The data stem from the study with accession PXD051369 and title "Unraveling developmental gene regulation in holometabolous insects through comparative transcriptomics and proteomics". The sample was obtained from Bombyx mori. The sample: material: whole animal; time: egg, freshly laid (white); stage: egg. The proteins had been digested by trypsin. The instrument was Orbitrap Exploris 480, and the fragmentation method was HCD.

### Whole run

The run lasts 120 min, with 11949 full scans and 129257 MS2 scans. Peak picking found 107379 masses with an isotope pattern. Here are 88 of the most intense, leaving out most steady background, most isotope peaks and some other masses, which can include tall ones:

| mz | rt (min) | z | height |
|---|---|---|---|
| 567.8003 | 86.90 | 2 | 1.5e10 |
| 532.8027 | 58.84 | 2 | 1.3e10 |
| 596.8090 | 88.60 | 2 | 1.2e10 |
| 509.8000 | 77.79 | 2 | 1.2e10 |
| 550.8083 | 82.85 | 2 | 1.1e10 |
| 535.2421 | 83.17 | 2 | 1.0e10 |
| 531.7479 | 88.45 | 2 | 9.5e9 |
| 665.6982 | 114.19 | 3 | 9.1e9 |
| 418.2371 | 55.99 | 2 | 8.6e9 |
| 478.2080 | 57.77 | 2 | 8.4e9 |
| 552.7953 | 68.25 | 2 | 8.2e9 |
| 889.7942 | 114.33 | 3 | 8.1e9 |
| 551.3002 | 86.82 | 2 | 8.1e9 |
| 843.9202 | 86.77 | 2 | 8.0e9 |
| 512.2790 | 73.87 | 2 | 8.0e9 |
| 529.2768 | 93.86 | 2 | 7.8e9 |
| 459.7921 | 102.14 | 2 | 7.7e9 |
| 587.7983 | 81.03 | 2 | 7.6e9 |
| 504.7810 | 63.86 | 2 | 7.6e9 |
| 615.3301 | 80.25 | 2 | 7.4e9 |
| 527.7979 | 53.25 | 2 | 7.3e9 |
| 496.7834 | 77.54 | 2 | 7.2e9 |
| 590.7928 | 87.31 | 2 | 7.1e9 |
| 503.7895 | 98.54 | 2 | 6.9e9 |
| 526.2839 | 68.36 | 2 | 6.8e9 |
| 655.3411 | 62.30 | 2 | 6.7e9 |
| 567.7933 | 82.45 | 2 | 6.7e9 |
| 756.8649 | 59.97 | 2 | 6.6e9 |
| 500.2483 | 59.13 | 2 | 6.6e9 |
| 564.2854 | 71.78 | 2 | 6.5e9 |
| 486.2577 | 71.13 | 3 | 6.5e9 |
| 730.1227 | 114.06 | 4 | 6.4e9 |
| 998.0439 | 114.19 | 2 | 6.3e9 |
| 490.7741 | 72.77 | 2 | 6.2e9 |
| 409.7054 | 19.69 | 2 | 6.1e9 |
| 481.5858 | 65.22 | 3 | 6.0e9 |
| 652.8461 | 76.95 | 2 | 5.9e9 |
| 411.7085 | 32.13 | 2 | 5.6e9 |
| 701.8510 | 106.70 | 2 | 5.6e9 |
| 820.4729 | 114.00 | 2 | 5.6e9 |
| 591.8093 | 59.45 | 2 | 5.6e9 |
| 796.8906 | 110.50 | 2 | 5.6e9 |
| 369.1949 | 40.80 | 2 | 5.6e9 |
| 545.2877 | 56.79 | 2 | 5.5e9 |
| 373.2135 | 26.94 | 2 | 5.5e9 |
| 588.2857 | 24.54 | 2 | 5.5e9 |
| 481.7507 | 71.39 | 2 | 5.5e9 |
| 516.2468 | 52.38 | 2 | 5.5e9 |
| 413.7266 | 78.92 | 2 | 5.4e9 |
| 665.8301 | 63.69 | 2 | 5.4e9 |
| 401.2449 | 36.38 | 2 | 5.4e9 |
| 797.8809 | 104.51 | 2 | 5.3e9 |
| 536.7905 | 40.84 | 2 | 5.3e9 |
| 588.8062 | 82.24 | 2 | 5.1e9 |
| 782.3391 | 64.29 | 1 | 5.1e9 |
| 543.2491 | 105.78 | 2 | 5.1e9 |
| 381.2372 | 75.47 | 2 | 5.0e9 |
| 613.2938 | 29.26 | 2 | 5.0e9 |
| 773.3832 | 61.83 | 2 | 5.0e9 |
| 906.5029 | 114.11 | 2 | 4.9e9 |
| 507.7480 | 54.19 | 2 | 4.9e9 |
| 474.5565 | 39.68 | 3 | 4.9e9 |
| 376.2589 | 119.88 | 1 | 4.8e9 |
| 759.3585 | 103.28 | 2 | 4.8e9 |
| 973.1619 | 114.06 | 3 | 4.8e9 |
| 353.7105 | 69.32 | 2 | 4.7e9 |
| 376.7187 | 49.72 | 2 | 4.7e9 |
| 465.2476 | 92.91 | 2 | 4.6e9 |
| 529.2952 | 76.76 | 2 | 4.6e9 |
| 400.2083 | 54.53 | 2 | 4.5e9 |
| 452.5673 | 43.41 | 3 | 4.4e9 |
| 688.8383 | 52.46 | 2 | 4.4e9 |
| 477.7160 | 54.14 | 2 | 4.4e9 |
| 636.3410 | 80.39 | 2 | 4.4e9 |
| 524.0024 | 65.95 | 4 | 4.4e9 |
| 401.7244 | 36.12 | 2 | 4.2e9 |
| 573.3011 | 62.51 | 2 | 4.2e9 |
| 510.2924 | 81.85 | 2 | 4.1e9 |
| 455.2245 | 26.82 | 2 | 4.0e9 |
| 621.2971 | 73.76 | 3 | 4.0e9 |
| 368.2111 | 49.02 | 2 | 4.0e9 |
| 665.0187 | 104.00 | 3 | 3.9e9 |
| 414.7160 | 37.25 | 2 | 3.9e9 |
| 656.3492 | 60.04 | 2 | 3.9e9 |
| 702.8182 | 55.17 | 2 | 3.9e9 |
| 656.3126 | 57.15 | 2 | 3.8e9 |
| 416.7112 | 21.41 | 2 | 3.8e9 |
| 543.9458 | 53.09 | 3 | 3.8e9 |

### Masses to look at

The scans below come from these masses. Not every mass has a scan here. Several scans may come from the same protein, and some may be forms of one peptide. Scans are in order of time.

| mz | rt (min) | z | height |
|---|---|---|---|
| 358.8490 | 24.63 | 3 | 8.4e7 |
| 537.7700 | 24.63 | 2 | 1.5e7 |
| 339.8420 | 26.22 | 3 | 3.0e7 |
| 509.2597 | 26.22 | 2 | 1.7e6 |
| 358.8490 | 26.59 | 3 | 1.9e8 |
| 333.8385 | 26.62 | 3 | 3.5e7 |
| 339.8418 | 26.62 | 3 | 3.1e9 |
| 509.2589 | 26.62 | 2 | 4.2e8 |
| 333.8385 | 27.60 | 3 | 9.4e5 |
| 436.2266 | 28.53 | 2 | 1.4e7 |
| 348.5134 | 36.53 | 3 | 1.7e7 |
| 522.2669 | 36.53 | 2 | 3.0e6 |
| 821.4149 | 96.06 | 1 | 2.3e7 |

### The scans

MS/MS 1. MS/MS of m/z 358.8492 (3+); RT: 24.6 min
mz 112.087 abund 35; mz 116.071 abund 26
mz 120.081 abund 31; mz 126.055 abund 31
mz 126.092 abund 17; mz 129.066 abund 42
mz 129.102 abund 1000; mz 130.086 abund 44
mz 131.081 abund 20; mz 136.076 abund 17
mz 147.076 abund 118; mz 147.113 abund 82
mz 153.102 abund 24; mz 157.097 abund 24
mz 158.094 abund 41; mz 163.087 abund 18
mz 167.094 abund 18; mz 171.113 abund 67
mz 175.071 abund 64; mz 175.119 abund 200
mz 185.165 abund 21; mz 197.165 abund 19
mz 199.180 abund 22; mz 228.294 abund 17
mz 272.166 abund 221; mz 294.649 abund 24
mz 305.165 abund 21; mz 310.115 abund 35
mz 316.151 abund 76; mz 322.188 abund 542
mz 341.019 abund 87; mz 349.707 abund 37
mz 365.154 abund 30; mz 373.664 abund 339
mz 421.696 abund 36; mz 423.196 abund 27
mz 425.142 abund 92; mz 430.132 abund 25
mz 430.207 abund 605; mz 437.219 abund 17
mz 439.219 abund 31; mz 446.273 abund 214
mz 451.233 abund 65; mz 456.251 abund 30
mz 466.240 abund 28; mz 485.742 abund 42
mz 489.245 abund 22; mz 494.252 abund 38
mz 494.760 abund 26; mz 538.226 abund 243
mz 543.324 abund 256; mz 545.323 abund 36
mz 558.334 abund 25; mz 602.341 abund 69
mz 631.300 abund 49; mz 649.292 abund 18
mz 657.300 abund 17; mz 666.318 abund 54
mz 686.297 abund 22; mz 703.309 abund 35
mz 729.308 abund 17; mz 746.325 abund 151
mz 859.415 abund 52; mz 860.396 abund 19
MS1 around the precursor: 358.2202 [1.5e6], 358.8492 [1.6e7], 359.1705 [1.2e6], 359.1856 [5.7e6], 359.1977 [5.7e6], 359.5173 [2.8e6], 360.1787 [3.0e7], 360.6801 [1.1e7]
Peptide: SKLDH(cam)DFR - leaning
Annotated peaks: 112.09 (immonium R-17), 120.08 (immonium F), 158.09 (y1-17), 175.12 (y1), 305.17 (y2-17), 316.15 (y4(2+)), 322.19 (y2), 365.15 (y5-17(2+)), 373.66 (y5(2+)), 421.70 (y6-17(2+)), 423.20 (internal LDH(cam)), 425.14 (internal DH(cam)D), 430.21 (y6(2+)), 437.22 (y3), 485.74 (y7-17(2+)), 494.25 (y7(2+)), 538.23 (internal LDH(cam)D), 631.30 (y4), 729.31 (y5-17), 746.33 (y5), 859.42 (y6)

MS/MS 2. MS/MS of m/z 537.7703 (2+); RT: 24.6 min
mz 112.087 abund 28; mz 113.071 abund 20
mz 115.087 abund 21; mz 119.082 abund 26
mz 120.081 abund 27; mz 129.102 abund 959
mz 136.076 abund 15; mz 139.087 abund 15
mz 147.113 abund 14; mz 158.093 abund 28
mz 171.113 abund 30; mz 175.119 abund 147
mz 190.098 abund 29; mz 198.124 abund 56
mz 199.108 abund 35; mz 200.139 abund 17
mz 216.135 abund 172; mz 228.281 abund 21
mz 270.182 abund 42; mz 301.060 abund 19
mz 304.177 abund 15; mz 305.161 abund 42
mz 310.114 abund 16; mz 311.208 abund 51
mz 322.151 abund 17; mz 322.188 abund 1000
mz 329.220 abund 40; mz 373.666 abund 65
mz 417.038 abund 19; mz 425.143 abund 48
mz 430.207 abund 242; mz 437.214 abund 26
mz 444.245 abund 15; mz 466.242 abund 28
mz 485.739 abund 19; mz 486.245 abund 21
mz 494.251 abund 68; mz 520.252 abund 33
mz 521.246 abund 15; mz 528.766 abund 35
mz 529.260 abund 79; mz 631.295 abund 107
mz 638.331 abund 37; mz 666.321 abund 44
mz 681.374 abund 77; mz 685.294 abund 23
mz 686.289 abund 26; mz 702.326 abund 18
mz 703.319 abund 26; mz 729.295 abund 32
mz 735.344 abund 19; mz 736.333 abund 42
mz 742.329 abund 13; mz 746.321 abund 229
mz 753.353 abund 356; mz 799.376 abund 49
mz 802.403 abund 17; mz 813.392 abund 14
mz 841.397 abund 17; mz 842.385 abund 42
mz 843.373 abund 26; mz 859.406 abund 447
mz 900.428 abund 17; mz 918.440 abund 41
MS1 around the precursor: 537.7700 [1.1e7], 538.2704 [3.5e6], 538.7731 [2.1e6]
Peptide: SKLDH(cam)DFR - fairly confident
Annotated peaks: 112.09 (immonium R-17), 120.08 (immonium F), 158.09 (y1-17), 175.12 (y1), 198.12 (b2-18), 199.11 (b2-17), 216.14 (b2), 304.18 (y2-18), 305.16 (y2-17), 310.11 (internal DH(cam)), 311.21 (b3-18), 322.19 (y2), 329.22 (b3), 373.67 (y5(2+)), 425.14 (internal DH(cam)D), 430.21 (y6(2+)), 437.21 (y3), 444.25 (b4), 485.74 (y7-17(2+)), 486.25 (y7-17(2+) iso1), 494.25 (y7(2+)), 528.77 (parent-18(2+)), 529.26 (parent-17(2+)), 631.30 (y4), 638.33 (b5), 729.30 (y5-17), 735.34 (b6-18), 736.33 (b6-17), 746.32 (y5), 753.35 (b6), 841.40 (y6-18), 842.39 (y6-17), 859.41 (y6), 900.43 (b7)

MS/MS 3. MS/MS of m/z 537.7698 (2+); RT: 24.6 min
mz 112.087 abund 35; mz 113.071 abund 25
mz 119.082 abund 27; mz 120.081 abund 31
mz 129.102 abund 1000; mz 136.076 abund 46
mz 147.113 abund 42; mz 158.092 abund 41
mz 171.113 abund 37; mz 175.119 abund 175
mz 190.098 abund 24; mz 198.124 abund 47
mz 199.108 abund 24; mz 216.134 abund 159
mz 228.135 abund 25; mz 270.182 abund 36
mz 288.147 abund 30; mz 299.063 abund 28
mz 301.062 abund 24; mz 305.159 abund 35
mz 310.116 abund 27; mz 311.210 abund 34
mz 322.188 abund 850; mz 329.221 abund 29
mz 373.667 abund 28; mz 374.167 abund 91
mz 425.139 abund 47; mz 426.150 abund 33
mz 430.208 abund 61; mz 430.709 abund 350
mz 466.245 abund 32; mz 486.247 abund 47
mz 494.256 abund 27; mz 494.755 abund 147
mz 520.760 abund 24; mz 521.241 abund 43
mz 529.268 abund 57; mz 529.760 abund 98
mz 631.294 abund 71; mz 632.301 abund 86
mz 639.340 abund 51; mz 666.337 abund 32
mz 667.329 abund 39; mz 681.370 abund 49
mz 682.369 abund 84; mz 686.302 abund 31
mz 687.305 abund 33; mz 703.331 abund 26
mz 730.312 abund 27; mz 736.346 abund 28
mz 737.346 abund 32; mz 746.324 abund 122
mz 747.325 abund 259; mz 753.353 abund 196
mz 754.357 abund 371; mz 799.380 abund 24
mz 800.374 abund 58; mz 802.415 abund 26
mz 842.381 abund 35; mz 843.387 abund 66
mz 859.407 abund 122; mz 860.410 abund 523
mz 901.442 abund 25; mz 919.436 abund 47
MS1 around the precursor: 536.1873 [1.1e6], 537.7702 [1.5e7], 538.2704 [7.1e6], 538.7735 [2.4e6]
Same precursor as scan 2 and at about the same time. The peaks in common include that scan's y1, y2, y4, y5, y5(2+), y6, y6(2+) and y7(2+).
Peptide: SKLDH(cam)DFR - leaning; SKLDHD(cam)FR - doubtful
Annotated peaks (first sequence): 112.09 (immonium R-17), 120.08 (immonium F), 158.09 (y1-17), 175.12 (y1), 198.12 (b2-18), 199.11 (b2-17), 216.13 (b2), 305.16 (y2-17), 311.21 (b3-18), 322.19 (y2), 329.22 (b3), 373.67 (y5(2+)), 425.14 (internal DH(cam)D), 430.21 (y6(2+)), 494.26 (y7(2+)), 631.29 (y4), 746.32 (y5), 753.35 (b6), 842.38 (y6-17), 859.41 (y6)

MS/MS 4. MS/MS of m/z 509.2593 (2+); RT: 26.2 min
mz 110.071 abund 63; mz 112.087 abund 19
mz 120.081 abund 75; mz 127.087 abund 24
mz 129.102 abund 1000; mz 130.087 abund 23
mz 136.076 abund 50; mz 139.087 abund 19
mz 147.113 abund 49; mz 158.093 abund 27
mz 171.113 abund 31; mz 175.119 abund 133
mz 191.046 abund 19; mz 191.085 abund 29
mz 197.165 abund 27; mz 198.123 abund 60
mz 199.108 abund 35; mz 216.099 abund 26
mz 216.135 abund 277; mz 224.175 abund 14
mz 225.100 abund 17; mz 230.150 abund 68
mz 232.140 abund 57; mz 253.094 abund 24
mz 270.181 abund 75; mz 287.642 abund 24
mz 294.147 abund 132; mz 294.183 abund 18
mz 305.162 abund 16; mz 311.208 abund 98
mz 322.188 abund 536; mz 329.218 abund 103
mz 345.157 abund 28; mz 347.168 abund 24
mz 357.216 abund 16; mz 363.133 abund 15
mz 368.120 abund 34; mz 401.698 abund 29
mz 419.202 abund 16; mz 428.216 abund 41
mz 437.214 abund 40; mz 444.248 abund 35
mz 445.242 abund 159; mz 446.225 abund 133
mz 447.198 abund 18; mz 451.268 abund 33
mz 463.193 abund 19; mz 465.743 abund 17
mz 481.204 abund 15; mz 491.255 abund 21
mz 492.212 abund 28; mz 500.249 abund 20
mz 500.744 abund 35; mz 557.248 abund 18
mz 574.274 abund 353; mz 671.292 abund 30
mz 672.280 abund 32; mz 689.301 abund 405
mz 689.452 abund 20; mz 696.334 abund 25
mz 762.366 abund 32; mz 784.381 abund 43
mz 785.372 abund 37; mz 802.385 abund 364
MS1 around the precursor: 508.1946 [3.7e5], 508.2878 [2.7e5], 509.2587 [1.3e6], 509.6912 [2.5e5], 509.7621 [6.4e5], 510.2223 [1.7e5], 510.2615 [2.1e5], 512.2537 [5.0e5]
Against scan 2, the neutral mass is about 57.02 Da lighter. The peaks in common include scan 2's b2, b3, b4, y1, y2 and y3. Shifted by that mass, divided by the ion's charge: scan 2's b6 to 696.33, y4 to 574.27, y5 to 689.30, y5(2+) to 345.16, y6 to 802.39.
Peptide: SKLDHDFR - confident
Annotated peaks: 110.07 (immonium H), 112.09 (immonium R-17), 120.08 (immonium F), 158.09 (y1-17), 175.12 (y1), 198.12 (b2-18), 199.11 (b2-17), 216.14 (b2), 225.10 (internal DH-28), 253.09 (internal DH), 287.64 (y4(2+)), 305.16 (y2-17), 311.21 (b3-18), 322.19 (y2), 329.22 (b3), 345.16 (y5(2+)), 357.22 (internal KLD), 368.12 (internal DHD), 401.70 (y6(2+)), 419.20 (y3-18), 437.21 (y3), 444.25 (b4), 465.74 (y7(2+)), 481.20 (internal LDHD), 500.25 (parent-18(2+)), 500.74 (parent-17(2+)), 557.25 (y4-17), 574.27 (y4), 671.29 (y5-18), 672.28 (y5-17), 689.30 (y5), 696.33 (b6), 784.38 (y6-18), 802.39 (y6)

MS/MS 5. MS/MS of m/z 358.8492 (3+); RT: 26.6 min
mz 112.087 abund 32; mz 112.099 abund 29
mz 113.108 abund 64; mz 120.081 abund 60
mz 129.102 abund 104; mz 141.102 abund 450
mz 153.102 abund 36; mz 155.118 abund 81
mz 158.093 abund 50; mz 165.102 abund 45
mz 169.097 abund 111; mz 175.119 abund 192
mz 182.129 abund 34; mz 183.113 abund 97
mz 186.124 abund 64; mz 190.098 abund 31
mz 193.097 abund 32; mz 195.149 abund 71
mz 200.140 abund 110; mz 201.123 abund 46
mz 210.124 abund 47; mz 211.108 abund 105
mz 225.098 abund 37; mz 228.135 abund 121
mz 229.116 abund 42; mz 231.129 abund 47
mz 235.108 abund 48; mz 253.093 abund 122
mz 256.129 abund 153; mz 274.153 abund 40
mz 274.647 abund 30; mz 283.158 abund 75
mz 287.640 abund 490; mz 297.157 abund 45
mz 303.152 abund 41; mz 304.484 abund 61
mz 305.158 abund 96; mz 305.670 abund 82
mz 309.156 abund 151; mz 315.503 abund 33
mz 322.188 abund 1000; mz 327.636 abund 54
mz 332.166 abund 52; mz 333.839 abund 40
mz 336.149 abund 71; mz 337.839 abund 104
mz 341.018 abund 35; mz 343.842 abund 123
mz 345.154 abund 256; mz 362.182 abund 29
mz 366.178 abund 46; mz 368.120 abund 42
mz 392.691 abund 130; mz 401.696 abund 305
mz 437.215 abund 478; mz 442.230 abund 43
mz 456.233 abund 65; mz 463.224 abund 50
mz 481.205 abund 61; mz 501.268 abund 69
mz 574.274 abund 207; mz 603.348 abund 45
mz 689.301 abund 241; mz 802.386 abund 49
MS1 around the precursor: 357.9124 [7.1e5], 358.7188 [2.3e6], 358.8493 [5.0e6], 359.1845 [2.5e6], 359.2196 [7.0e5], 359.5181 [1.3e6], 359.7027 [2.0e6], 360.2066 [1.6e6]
Peptide: SK(cam)LDHDFR - tentative; (cam)-SKLDHDFR - doubtful
Annotated peaks (first sequence): 112.09 (immonium R-17), 120.08 (immonium F), 158.09 (y1-17), 175.12 (y1), 225.10 (internal DH-28), 253.09 (internal DH), 256.13 (b2-17), 287.64 (y4(2+)), 305.16 (y2-17), 322.19 (y2), 336.15 (y5-18(2+)), 345.15 (y5(2+)), 366.18 (internal LDH), 368.12 (internal DHD), 392.69 (y6-18(2+)), 401.70 (y6(2+)), 437.22 (y3), 481.21 (internal LDHD), 501.27 (b4), 574.27 (y4), 689.30 (y5), 802.39 (y6)

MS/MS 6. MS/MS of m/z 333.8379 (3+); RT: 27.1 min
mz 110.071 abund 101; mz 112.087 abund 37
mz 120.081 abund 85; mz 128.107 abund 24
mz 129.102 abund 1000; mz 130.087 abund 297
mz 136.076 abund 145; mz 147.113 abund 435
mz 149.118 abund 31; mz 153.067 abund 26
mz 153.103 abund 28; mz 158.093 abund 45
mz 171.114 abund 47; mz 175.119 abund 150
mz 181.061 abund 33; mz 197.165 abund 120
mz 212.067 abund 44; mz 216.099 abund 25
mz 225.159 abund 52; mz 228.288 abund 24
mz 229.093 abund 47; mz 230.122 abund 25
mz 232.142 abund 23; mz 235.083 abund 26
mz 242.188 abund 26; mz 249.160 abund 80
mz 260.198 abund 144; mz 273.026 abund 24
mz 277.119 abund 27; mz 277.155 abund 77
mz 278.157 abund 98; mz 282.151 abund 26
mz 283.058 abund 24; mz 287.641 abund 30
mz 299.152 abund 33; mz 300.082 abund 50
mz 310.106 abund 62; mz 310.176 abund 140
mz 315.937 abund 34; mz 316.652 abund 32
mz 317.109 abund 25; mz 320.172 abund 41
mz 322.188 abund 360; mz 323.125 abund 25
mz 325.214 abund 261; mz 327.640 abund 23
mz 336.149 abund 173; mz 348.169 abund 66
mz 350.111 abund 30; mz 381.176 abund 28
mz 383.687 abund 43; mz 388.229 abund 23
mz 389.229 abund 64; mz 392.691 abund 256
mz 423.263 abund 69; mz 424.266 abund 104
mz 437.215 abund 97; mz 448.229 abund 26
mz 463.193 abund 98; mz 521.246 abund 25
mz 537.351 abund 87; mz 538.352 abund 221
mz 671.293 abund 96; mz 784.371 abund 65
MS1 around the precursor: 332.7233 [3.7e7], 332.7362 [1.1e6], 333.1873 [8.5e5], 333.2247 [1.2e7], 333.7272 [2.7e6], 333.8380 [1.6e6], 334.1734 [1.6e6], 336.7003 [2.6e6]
Against scan 4, this peptide measures about 18.01 Da lighter. The peaks in common include that scan's y1, y2, y3 and y4(2+). Shifted by that mass, divided by the ion's charge: scan 4's y5 to 671.29, y5(2+) to 336.15, y6 to 784.37, y6(2+) to 392.69.
Peptide: SKLD(-h2o)HDFR - fairly confident
Annotated peaks: 110.07 (immonium H), 112.09 (immonium R-17), 120.08 (immonium F), 158.09 (y1-17), 175.12 (y1), 282.15 (b5(2+)), 287.64 (y4(2+)), 322.19 (y2), 336.15 (y5(2+)), 348.17 (internal LD(-h2o)H), 350.11 (internal D(-h2o)HD), 383.69 (y6-18(2+)), 392.69 (y6(2+)), 437.22 (y3), 448.23 (y7-17(2+)), 463.19 (internal LD(-h2o)HD), 671.29 (y5), 784.37 (y6)

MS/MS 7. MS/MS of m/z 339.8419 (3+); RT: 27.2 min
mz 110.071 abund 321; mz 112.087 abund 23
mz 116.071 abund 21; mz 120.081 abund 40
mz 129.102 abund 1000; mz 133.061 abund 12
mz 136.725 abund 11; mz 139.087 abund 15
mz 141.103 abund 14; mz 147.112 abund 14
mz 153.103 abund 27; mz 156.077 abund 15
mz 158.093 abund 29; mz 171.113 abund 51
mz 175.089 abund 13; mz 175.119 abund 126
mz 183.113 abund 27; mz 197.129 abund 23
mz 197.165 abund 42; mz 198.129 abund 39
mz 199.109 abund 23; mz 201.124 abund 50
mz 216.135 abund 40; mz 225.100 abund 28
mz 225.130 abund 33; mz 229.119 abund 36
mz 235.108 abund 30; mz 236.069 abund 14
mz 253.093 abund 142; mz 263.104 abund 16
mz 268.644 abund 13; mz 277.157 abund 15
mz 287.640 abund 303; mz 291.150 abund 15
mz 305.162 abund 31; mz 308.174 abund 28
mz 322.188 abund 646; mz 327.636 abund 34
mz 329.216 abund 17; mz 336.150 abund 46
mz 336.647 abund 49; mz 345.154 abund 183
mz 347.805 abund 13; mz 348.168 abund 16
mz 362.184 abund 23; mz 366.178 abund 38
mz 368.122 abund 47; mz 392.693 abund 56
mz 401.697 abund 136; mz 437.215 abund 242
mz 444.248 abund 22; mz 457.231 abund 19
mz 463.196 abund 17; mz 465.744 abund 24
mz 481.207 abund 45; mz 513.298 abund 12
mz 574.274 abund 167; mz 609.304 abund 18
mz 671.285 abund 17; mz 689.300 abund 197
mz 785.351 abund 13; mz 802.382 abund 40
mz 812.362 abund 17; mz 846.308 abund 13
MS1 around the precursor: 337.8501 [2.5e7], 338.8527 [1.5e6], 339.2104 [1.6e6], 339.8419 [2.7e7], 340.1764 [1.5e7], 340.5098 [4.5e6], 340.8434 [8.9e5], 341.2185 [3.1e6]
Same neutral mass as scan 4, at another charge. Recurring here: that scan's y3, y4, y4(2+), y5, y5(2+), y6, y6(2+) and y7(2+).
Peptide: SKLDHDFR - confident
Annotated peaks: 110.07 (immonium H), 112.09 (immonium R-17), 120.08 (immonium F), 158.09 (y1-17), 175.12 (y1), 199.11 (b2-17), 201.12 (internal LD-28), 216.14 (b2), 225.10 (internal DH-28), 229.12 (internal LD), 235.11 (internal DF-28), 253.09 (internal DH), 263.10 (internal DF), 287.64 (y4(2+)), 305.16 (y2-17), 322.19 (y2), 329.22 (b3), 336.15 (y5-18(2+)), 345.15 (y5(2+)), 366.18 (internal LDH), 368.12 (internal DHD), 392.69 (y6-18(2+)), 401.70 (y6(2+)), 437.22 (y3), 444.25 (b4), 457.23 (y7-17(2+)), 465.74 (y7(2+)), 481.21 (internal LDHD), 574.27 (y4), 671.29 (y5-18), 689.30 (y5), 785.35 (y6-17), 802.38 (y6)

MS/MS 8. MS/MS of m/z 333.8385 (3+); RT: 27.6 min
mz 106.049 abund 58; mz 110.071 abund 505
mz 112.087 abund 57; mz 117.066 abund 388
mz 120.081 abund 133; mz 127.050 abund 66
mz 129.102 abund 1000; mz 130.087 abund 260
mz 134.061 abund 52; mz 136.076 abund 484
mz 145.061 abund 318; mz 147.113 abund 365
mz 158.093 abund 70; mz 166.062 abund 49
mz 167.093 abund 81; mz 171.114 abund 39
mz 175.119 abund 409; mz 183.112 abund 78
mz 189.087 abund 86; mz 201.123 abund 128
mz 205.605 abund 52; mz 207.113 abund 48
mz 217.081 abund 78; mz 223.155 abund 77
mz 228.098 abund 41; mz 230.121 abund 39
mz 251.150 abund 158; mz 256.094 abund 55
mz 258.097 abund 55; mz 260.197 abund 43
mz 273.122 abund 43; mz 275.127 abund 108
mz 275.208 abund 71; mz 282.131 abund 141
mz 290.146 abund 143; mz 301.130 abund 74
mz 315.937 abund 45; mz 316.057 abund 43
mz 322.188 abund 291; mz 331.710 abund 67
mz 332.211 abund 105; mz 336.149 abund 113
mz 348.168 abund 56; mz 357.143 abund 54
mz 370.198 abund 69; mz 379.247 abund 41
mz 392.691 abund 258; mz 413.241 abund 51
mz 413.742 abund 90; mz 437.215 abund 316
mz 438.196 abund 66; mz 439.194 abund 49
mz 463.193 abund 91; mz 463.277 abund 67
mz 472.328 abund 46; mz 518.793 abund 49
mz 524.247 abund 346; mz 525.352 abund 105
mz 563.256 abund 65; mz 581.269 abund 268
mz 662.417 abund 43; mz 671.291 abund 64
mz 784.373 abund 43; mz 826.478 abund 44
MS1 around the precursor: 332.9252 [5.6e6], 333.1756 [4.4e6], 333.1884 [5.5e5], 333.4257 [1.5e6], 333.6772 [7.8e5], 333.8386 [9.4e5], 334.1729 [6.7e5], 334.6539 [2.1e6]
Same precursor as scan 6. Recurring here: scan 6's y1, y2, y3, y5, y5(2+), y6 and y6(2+).
Peptide: SKLD(-h2o)HDFR - fairly confident
Annotated peaks: 110.07 (immonium H), 112.09 (immonium R-17), 120.08 (immonium F), 158.09 (y1-17), 175.12 (y1), 322.19 (y2), 336.15 (y5(2+)), 348.17 (internal LD(-h2o)H), 392.69 (y6(2+)), 437.22 (y3), 463.19 (internal LD(-h2o)HD), 671.29 (y5), 784.37 (y6)

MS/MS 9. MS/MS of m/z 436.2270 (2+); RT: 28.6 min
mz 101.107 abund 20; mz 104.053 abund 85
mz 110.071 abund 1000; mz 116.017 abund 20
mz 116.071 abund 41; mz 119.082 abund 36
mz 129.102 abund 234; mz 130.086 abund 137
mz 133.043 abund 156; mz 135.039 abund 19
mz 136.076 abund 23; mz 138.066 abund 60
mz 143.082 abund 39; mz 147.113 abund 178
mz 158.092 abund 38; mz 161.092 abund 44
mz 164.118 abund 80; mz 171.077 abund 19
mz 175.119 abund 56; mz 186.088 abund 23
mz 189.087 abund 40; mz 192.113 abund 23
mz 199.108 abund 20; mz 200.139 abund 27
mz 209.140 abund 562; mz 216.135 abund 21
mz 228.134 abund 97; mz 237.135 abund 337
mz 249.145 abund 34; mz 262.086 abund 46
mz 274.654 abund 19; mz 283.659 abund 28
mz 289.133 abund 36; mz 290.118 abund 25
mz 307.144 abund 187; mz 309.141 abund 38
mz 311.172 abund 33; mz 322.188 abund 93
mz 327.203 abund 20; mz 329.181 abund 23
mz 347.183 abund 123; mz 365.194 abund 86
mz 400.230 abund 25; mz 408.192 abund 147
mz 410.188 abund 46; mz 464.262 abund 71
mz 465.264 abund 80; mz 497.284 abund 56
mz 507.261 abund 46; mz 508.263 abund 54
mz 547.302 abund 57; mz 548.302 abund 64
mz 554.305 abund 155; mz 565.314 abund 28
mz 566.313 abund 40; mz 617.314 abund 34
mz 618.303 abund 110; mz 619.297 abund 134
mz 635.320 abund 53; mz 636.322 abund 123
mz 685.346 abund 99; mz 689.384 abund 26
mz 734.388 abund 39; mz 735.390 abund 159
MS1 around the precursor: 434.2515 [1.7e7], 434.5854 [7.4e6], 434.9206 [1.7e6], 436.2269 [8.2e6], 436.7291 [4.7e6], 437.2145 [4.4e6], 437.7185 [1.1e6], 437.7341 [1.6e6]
Peptide: HVQVTC(cam)K - confident
Annotated peaks: 101.11 (immonium K), 110.07 (immonium H), 129.10 (y1-18), 130.09 (y1-17), 133.04 (immonium C(cam)), 147.11 (y1), 200.14 (internal VQ-28), 209.14 (a2), 228.13 (internal VQ), 237.14 (b2), 262.09 (internal TC(cam)), 289.13 (y2-18), 290.12 (y2-17), 307.14 (y2), 311.17 (internal QVT-18), 327.20 (internal VQV), 329.18 (internal QVT), 347.18 (b3-18), 365.19 (b3), 408.19 (y3), 464.26 (b4), 507.26 (y4), 547.30 (b5-18), 565.31 (b5), 617.31 (y5-18), 635.32 (y5), 734.39 (y6)

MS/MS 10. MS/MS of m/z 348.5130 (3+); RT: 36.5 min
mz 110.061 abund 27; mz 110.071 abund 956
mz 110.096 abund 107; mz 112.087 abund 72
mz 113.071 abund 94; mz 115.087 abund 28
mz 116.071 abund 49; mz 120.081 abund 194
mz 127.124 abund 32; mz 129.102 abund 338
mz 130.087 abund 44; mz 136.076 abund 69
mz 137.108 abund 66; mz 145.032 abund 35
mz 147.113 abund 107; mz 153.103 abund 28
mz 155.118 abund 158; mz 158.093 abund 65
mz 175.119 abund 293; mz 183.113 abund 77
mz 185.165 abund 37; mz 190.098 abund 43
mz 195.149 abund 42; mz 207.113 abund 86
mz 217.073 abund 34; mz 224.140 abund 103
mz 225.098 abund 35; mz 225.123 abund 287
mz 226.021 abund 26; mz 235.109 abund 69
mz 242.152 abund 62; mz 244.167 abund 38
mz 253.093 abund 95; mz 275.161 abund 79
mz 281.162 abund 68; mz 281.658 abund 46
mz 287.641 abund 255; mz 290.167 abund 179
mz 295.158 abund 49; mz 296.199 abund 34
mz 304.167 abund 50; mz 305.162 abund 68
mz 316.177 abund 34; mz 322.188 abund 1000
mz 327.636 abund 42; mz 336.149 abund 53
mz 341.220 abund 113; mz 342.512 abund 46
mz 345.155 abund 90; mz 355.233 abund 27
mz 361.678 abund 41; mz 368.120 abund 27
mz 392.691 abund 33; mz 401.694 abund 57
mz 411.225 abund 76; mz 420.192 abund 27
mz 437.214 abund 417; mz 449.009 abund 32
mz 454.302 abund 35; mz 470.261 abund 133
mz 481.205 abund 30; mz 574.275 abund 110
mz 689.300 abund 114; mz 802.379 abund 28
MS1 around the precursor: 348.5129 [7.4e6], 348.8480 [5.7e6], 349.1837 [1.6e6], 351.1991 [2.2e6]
Compared with scan 4, the neutral mass is about 26.01 Da heavier. Recurring here: that scan's y2, y3, y4, y4(2+), y5, y5(2+), y6 and y6(2+). Moved by the same mass: that scan's b2 to 242.15, b3 to 355.23, b4 to 470.26.
Peptide: (+26)-SKLDHDFR - fairly confident
Annotated peaks: 110.07 (immonium H), 112.09 (immonium R-17), 120.08 (immonium F), 158.09 (y1-17), 175.12 (y1), 224.14 (b2-18), 225.10 (internal DH-28), 225.12 (b2-17), 242.15 (b2), 253.09 (internal DH), 287.64 (y4(2+)), 295.16 (b5-18(2+)), 304.17 (b5(2+)), 305.16 (y2-17), 322.19 (y2), 336.15 (y5-18(2+)), 342.51 (parent-18(3+)), 345.16 (y5(2+)), 355.23 (b3), 361.68 (b6(2+)), 368.12 (internal DHD), 392.69 (y6-18(2+)), 401.69 (y6(2+)), 420.19 (y3-17), 437.21 (y3), 470.26 (b4), 481.21 (internal LDHD), 574.28 (y4), 689.30 (y5), 802.38 (y6)

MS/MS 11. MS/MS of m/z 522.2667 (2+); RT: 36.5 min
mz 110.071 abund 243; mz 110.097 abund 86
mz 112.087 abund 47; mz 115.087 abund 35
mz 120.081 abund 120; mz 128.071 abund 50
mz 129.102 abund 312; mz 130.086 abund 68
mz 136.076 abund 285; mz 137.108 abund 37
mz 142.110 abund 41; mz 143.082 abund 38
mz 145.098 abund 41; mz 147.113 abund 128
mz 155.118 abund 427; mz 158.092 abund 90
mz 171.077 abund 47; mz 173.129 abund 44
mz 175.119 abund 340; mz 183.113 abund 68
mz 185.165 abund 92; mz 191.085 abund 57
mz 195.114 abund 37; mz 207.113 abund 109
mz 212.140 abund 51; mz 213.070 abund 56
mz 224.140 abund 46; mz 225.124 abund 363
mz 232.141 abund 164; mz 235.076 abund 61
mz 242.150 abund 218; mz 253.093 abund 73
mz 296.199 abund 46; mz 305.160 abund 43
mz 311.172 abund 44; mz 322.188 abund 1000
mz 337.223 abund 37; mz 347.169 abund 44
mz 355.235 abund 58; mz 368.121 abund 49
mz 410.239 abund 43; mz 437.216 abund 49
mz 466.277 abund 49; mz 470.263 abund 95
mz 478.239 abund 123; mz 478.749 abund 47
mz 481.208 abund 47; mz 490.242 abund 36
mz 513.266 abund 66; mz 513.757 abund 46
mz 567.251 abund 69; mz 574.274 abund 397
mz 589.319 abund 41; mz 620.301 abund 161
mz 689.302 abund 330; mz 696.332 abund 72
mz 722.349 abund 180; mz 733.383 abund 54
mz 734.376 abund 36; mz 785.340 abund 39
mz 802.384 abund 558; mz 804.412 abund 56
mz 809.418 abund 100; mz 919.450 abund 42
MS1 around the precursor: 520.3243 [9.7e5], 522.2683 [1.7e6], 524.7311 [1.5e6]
Same neutral mass as scan 10, in a different charge state and at about the same time. Shared peaks include scan 10's b3, b4, y1, y2, y3, y4, y5 and y6.
Peptide: (+26)-SKLDHDFR - leaning
Annotated peaks: 110.07 (immonium H), 112.09 (immonium R-17), 120.08 (immonium F), 158.09 (y1-17), 175.12 (y1), 224.14 (b2-18), 225.12 (b2-17), 242.15 (b2), 253.09 (internal DH), 305.16 (y2-17), 322.19 (y2), 337.22 (b3-18), 355.24 (b3), 368.12 (internal DHD), 437.22 (y3), 470.26 (b4), 481.21 (internal LDHD), 513.27 (parent-18(2+)), 513.76 (parent-17(2+)), 574.27 (y4), 689.30 (y5), 722.35 (b6), 802.38 (y6)

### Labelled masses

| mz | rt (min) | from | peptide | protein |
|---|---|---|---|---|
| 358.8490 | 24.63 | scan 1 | SKLDH(cam)DFR (uncertain) | VG, if the peptide is right |
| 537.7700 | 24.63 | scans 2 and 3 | SKLDH(cam)DFR | VG |
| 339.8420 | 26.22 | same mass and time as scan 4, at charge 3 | SKLDHDFR | VG |
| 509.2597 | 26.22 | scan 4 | SKLDHDFR | VG |
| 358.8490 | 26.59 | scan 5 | SK(cam)LDHDFR (only a guess) | VG, if the peptide is right |
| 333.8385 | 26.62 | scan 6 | SKLD(-h2o)HDFR | VG |
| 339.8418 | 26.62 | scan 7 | SKLDHDFR | VG |
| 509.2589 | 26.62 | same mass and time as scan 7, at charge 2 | SKLDHDFR | VG |
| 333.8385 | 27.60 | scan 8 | SKLD(-h2o)HDFR | VG |
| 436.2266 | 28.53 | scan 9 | HVQVTC(cam)K | VG |
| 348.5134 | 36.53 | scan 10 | (+26)-SKLDHDFR | VG |
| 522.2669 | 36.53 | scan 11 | (+26)-SKLDHDFR (uncertain) | VG, if the peptide is right |
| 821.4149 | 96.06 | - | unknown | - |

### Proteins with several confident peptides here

- Scans 2, 4, 6, 7, 8, 9 and 10: 2 peptides of Vitellogenin (VG, Q27309). These scans cover residues 1737-1751 of its 1782 residues. Scans 1, 3, 5 and 11 may belong here too.